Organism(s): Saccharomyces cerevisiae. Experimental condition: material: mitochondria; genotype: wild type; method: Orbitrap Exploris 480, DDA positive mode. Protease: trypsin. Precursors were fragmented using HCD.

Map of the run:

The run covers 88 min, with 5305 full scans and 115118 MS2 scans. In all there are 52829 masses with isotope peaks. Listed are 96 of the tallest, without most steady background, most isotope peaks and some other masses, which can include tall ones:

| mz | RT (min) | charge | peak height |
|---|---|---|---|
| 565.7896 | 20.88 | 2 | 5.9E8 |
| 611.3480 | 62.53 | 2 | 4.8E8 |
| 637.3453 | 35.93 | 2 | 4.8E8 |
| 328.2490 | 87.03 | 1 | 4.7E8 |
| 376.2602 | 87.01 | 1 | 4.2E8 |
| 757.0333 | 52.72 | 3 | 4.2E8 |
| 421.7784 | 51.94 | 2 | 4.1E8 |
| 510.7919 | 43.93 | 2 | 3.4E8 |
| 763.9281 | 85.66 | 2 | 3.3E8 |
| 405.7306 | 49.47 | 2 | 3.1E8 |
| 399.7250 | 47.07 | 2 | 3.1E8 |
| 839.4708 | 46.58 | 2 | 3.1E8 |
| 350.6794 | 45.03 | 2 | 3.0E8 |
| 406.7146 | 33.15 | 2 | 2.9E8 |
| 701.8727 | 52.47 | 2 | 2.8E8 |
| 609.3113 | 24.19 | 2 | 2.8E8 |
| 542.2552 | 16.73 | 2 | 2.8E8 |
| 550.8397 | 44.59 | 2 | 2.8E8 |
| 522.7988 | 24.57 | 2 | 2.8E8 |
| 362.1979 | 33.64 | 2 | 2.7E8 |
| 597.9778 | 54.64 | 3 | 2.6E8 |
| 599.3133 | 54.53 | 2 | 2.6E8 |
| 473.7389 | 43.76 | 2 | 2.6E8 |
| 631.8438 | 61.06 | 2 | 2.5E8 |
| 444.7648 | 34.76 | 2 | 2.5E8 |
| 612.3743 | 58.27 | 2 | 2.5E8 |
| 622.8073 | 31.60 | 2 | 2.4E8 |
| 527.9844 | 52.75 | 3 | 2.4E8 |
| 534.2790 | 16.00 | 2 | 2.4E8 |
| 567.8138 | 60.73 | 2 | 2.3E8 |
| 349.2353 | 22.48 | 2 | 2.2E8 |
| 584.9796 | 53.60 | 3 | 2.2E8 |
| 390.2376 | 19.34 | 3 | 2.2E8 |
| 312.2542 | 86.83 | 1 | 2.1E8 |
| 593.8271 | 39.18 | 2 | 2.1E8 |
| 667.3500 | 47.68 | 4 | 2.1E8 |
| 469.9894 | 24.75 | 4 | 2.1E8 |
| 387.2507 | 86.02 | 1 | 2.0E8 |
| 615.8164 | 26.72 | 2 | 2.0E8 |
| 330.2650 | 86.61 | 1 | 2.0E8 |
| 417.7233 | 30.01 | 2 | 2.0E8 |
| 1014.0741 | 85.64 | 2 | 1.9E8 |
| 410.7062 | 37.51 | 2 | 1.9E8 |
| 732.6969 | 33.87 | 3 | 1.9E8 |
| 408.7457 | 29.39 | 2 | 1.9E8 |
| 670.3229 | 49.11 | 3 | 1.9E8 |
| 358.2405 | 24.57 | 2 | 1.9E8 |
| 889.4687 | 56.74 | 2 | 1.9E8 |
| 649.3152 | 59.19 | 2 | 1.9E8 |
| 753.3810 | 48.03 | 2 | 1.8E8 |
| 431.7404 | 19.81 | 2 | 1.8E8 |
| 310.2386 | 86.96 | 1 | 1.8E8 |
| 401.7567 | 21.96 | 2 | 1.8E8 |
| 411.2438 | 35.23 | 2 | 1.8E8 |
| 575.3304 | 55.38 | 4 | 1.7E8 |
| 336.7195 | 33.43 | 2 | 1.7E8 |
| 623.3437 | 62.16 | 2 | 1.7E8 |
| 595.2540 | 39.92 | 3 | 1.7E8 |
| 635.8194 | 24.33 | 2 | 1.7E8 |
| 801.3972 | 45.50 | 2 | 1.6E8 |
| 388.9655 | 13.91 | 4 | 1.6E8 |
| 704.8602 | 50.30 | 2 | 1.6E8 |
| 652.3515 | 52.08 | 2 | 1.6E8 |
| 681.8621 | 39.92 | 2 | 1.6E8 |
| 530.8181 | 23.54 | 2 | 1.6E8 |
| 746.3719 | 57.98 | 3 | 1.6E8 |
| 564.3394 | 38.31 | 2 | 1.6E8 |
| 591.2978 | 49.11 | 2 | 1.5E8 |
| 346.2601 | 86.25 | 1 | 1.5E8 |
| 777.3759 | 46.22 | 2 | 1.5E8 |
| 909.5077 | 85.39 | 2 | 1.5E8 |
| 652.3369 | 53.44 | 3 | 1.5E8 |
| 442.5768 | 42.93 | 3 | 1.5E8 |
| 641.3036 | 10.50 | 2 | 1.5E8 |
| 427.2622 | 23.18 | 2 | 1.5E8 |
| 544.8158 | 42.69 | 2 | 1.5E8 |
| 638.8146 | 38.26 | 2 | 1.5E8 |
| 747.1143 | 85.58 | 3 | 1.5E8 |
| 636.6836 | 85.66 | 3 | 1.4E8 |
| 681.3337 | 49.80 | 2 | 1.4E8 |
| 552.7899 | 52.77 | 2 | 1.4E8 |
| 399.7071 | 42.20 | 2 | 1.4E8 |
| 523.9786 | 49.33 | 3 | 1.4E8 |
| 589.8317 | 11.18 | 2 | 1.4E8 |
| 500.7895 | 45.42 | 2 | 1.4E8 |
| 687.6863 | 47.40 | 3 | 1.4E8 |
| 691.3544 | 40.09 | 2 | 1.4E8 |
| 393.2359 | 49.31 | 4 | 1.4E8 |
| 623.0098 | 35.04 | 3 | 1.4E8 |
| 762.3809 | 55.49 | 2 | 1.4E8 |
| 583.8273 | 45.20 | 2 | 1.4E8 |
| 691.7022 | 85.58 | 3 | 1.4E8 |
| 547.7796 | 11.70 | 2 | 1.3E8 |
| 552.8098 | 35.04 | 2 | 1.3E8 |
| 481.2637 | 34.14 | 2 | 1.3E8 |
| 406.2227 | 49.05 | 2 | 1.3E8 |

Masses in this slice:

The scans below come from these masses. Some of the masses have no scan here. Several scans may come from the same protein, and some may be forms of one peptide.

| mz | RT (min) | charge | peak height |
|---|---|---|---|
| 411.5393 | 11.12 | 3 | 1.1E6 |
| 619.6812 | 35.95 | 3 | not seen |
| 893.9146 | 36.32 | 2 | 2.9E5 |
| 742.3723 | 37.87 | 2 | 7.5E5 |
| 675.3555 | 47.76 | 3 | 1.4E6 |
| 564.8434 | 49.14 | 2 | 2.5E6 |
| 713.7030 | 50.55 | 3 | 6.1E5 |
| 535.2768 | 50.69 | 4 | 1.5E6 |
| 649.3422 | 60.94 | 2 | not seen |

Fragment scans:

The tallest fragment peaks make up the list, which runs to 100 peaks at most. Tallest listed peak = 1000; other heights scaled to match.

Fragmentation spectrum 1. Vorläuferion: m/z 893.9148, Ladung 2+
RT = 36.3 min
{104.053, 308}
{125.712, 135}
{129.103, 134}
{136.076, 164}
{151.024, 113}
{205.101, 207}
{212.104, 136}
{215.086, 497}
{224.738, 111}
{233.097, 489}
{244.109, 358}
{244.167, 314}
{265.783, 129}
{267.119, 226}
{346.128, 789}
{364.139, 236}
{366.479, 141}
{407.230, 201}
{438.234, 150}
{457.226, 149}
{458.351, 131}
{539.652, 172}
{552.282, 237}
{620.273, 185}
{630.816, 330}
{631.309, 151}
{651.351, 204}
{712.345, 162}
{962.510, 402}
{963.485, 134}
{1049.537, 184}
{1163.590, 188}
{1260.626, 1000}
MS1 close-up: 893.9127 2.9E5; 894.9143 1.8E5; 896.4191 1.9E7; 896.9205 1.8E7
Candidate: MTMYPNSPANSSVYPK
Reliability: 0.99
Also possible: none
Protein: Magnesium transporter MRS2, mitochondrial (MRS2, Q01926)
Peaks accounted for: 104.053 immonium M, 129.103 y1-H2O, 136.076 immonium Y, 205.101 a2, 212.104 PN internal, 215.086 b2-H2O, 233.097 b2, 244.167 y2, 346.128 b3-H2O, 364.139 b3, 407.230 y3, 630.816 y12^2+, 712.345 y13^2+, 962.510 y9, 1049.537 y10, 1163.590 y11, 1260.626 y12

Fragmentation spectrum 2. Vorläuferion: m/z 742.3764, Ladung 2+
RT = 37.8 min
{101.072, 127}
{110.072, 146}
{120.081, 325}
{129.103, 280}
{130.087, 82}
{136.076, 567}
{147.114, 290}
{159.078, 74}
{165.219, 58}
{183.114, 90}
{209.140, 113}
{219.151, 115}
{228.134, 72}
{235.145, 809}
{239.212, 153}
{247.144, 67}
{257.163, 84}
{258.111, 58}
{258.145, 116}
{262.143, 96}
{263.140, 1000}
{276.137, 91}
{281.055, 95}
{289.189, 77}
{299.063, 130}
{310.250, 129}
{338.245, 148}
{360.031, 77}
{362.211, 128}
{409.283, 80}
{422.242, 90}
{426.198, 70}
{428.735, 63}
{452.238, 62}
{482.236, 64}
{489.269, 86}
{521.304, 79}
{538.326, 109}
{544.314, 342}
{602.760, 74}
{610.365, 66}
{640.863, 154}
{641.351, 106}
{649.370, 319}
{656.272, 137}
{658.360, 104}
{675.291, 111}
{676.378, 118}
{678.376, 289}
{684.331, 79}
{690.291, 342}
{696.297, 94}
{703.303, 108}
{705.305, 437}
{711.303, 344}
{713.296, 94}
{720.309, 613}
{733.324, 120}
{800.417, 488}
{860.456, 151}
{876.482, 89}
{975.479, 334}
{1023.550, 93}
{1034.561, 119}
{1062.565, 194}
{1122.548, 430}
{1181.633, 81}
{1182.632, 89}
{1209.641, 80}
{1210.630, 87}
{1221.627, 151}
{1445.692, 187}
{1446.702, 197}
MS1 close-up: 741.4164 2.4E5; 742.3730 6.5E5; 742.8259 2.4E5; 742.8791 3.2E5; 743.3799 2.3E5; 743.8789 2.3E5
Candidate: VYVFDTTNPSAAAK
Reliability: 0.99
Also possible: none
Protein: Magnesium transporter MRS2, mitochondrial (MRS2, Q01926)
Peaks accounted for: 120.081 immonium F, 129.103 y1-H2O, 130.087 y1-NH3, 136.076 immonium Y, 147.114 y1, 235.145 a2, 263.140 b2, 289.189 y3, 362.211 b3, 544.314 y6, 658.360 y7, 684.331 y13-NH3^2+, 860.456 y9, 975.479 y10, 1122.548 y11, 1221.627 y12

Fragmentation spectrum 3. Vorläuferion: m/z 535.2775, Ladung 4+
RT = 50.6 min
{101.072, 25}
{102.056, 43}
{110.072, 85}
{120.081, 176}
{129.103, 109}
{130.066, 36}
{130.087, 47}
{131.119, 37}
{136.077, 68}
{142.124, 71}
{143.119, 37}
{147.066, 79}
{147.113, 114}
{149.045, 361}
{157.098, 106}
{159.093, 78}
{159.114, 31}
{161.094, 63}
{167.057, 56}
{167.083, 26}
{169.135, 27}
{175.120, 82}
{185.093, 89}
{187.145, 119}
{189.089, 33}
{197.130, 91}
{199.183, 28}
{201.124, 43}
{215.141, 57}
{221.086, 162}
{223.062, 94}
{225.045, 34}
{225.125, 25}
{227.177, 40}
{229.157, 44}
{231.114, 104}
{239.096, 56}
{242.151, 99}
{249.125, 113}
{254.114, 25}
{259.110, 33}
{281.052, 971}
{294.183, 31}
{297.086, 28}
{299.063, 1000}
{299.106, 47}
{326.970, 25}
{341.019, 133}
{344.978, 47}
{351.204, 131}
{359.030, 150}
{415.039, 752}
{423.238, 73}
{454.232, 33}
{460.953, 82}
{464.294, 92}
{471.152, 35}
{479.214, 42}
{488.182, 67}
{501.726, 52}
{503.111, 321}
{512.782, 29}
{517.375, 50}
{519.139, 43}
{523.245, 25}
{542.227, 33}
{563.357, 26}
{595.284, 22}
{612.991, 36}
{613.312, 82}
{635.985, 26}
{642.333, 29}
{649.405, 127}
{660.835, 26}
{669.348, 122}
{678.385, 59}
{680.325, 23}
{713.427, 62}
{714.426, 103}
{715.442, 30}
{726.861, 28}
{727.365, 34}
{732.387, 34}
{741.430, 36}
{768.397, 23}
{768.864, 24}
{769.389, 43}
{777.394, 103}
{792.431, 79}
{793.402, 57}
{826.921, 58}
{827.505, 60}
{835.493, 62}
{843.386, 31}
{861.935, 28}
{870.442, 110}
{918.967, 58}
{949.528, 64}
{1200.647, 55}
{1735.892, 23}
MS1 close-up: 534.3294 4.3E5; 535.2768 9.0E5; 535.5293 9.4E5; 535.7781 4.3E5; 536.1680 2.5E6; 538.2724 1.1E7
Candidate: ITSPSVTDHGGHNWLIFTR
Reliability: 0.99
Also possible: none
Protein: Cytochrome b termination protein 1 (CBT1, P36038)
Peaks accounted for: 110.072 immonium H, 120.081 immonium F, 159.093 immonium W, 175.120 y1, 187.145 a2, 197.130 b2-H2O, 215.141 b2, 423.238 y3, 595.284 b12^2+, 612.991 y16^3+, 649.405 y5, 660.835 y11-NH3^2+, 669.348 y11^2+, 726.861 y12^2+, 727.365 y12^2+ 13C, 768.397 y13-H2O^2+, 768.864 y13-NH3^2+, 777.394 y13^2+, 826.921 y14^2+, 835.493 y6, 861.935 y15-NH3^2+, 870.442 y15^2+, 918.967 y16^2+, 949.528 y7, 1200.647 y10

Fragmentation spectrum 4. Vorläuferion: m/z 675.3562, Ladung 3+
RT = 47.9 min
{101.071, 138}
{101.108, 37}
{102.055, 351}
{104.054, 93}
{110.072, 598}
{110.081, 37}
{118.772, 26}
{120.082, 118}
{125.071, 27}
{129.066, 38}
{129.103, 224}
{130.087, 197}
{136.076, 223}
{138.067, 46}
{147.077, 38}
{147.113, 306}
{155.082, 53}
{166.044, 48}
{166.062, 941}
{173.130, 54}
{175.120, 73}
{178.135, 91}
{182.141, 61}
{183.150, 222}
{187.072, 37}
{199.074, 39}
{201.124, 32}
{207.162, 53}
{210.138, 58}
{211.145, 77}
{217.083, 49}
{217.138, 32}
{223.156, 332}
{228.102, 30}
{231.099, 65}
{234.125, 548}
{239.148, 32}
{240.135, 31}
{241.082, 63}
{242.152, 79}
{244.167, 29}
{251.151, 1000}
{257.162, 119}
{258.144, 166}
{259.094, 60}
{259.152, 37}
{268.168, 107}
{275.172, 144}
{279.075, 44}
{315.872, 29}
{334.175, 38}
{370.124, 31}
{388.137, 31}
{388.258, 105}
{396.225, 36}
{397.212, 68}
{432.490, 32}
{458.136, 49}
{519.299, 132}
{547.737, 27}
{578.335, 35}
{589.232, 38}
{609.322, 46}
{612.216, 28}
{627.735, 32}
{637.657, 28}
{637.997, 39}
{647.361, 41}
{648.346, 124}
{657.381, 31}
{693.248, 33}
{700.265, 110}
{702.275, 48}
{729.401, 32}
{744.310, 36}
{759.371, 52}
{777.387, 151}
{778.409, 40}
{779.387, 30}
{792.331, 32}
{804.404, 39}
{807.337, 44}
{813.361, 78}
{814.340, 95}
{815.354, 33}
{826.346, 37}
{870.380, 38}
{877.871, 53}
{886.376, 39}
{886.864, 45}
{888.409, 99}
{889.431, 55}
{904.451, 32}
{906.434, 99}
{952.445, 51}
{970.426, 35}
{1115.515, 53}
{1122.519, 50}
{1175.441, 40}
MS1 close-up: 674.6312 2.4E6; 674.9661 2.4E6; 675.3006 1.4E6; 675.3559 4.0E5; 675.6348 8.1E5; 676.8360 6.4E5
Candidate: none found

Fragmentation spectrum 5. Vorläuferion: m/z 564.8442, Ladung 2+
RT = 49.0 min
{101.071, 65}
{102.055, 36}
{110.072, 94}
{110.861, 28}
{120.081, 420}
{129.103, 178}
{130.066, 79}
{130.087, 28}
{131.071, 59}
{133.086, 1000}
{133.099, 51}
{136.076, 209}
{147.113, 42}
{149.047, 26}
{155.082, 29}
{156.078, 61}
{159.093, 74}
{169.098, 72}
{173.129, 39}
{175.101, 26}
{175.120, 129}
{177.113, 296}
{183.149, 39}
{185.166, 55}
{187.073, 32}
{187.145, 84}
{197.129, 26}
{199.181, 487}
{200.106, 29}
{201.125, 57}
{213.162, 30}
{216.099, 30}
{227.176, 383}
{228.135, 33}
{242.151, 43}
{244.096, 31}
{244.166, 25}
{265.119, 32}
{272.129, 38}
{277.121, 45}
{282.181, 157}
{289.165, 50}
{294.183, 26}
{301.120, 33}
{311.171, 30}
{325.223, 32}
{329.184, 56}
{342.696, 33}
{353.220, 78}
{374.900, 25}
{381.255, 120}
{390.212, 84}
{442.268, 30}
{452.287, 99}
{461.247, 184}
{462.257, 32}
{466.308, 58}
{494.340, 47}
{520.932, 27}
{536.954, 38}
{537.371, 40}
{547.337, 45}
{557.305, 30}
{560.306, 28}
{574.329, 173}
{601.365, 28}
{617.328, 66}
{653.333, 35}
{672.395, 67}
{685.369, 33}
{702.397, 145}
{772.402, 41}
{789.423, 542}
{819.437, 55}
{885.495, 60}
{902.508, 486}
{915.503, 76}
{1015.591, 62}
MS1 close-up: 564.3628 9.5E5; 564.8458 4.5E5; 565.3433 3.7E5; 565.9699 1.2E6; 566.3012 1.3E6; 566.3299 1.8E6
Candidate: LLLSQLATNR
Reliability: 0.99
Also possible: none
Protein: Cytochrome b termination protein 1 (CBT1, P36038)
Peaks accounted for: 101.071 immonium Q, 175.120 y1, 199.181 a2, 227.176 b2, 289.165 y2, 311.171 LSQ-H2O internal, 329.184 LSQ internal, 342.696 y6-H2O^2+, 390.212 y3, 442.268 LLSQ internal, 461.247 y4, 557.305 y5-NH3, 574.329 y5, 685.369 y6-NH3, 702.397 y6, 772.402 y7-NH3, 789.423 y7, 902.508 y8, 1015.591 y9

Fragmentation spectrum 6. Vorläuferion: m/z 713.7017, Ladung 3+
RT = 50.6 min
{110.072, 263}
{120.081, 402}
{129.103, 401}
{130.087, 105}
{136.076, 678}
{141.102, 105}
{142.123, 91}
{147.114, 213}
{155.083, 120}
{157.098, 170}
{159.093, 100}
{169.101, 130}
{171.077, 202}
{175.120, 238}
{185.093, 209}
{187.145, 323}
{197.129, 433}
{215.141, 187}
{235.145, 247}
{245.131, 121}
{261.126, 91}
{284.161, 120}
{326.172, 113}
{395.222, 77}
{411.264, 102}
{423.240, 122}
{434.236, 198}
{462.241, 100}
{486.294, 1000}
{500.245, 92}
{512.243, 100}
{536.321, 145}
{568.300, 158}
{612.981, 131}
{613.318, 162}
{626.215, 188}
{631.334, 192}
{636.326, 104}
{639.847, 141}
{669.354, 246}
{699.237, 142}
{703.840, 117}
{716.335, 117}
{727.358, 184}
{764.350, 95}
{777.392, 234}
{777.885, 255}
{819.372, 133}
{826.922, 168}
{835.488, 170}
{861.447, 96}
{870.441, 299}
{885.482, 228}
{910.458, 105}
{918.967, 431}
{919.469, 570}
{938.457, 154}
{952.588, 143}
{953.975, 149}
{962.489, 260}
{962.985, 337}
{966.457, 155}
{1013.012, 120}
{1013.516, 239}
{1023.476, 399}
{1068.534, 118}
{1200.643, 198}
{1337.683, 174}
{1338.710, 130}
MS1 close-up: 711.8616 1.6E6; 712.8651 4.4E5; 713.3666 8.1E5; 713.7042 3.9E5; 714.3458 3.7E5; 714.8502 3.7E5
Candidate: ITSPSVTDHGGHNWLIFTR at M+1
Reliability: 0.99
Also possible: none
Protein: Cytochrome b termination protein 1 (CBT1, P36038)
Peaks accounted for: 110.072 immonium H, 120.081 immonium F, 159.093 immonium W, 175.120 y1, 187.145 a2, 197.129 b2-H2O, 215.141 b2, 284.161 b3-H2O, 423.240 y3, 536.321 y4, 612.981 y16^3+, 613.318 y16^3+ 13C, 669.354 y11^2+, 777.392 y13^2+, 826.922 y14^2+, 835.488 y6, 861.447 y15-H2O^2+, 870.441 y15^2+, 910.458 y16-NH3^2+, 918.967 y16^2+, 919.469 y16^2+ 13C, 938.457 b9, 953.975 y17-NH3^2+, 962.489 y17^2+, 962.985 y17^2+ 13C, 1013.012 y18^2+, 1013.516 y18^2+ 13C, 1200.643 y10, 1337.683 y11

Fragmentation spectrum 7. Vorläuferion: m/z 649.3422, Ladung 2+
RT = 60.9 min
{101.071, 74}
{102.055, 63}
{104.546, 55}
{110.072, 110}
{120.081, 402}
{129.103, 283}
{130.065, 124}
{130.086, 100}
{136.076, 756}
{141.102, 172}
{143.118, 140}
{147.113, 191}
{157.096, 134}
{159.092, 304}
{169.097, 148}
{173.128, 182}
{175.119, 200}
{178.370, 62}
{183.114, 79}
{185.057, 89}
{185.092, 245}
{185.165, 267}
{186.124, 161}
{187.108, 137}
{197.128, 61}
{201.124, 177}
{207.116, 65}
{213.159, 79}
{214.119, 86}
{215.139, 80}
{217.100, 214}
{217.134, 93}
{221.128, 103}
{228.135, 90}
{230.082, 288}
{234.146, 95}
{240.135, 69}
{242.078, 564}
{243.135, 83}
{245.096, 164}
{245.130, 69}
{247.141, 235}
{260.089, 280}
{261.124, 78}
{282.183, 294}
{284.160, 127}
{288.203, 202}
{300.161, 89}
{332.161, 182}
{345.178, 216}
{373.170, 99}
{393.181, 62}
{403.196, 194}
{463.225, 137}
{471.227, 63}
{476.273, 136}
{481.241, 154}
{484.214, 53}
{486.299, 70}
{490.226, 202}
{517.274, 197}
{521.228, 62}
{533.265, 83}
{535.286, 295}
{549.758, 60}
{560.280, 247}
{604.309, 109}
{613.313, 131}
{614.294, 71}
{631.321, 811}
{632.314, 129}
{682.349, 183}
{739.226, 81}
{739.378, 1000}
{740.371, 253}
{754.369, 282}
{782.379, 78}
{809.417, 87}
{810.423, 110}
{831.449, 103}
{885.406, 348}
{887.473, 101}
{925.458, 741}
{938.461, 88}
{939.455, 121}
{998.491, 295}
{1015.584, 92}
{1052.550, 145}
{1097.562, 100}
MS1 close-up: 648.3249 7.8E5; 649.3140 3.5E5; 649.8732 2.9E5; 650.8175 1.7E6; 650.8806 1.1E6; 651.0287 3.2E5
Candidate: LSVLMYDLESK
Reliability: 0.99
Also possible: none
Protein: Magnesium transporter MRS2, mitochondrial (MRS2, Q01926)
Peaks accounted for: 102.055 immonium E, 129.103 y1-H2O, 130.086 y1-NH3, 136.076 immonium Y, 147.113 y1, 173.128 a2, 183.114 b2-H2O, 201.124 b2, 234.146 y2, 282.183 b3-H2O, 345.178 y3-H2O, 476.273 y4, 521.228 YDLE internal, 754.369 y6, 885.406 y7, 998.491 y8, 1097.562 y9
Further peaks fit a co-eluting peptide: DSGLWGFSTATR, charge 2, m/z 649.32; its peaks: 175.119 y1, 260.089 b3, 535.286 y5, 739.378 y7, 925.458 y8

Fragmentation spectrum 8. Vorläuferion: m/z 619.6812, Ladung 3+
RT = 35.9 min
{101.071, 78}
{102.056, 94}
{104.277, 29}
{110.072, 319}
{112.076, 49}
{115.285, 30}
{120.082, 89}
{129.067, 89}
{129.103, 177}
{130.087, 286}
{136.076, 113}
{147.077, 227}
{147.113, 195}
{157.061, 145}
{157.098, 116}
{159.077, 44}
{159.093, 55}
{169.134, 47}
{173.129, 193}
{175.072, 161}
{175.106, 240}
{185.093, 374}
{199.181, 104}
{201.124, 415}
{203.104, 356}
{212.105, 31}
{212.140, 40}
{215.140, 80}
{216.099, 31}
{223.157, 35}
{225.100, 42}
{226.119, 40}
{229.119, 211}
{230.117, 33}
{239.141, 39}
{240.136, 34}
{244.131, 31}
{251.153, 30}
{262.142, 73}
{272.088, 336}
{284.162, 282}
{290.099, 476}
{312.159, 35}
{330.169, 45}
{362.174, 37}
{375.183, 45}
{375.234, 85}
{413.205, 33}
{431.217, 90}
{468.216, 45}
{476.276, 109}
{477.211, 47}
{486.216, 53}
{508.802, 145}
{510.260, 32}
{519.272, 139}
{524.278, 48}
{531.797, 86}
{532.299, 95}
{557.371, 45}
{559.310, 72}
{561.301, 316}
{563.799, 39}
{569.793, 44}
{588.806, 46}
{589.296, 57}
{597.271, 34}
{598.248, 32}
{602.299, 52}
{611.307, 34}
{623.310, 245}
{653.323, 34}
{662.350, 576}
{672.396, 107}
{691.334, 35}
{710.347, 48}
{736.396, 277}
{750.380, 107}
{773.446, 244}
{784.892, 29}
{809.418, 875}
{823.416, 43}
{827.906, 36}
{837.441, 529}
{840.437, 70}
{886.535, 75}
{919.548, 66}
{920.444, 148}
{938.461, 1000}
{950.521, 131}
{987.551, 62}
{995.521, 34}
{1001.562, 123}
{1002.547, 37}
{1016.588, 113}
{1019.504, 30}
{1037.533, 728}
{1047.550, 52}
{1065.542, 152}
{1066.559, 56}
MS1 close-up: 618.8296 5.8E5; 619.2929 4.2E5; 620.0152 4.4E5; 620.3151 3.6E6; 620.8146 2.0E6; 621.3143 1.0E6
Candidate: QTQQEILPPQHPLSIK
Reliability: 0.90
Also possible: none
Protein: Mitochondrial metalloendopeptidase OMA1 (OMA1, P36163)
Peaks accounted for: 101.071 a1, 102.056 immonium E, 110.072 immonium H, 129.103 y1-H2O, 130.087 y1-NH3, 147.113 y1, 212.105 b2-H2O, 230.117 b2, 468.216 b4-H2O, 508.802 y9^2+, 557.371 y5, 597.271 b5-H2O, 598.248 b5-NH3, 710.347 b6-H2O, 823.416 b7-H2O, 919.548 y8, 1016.588 y9

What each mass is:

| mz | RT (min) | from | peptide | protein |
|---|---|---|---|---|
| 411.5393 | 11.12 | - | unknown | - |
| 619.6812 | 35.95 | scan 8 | QTQQEILPPQHPLSIK | OMA1 |
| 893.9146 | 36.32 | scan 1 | MTMYPNSPANSSVYPK | MRS2 |
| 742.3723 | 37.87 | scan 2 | VYVFDTTNPSAAAK | MRS2 |
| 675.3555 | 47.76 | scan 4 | unknown | - |
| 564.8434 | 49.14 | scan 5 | LLLSQLATNR | CBT1 |
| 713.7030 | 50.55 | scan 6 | ITSPSVTDHGGHNWLIFTR at M+1 | CBT1 |
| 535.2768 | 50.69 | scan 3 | ITSPSVTDHGGHNWLIFTR | CBT1 |
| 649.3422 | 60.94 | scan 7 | LSVLMYDLESK | MRS2 |

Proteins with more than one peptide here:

- Scans 1, 2 and 7: 3 peptides of Magnesium transporter MRS2, mitochondrial (MRS2, Q01926). These scans cover residues 135-159 and 375-390 of its 470 residues.
- Scans 3, 5 and 6: 2 peptides of Cytochrome b termination protein 1 (CBT1, P36038). These scans cover residues 240-268 of its 271 residues.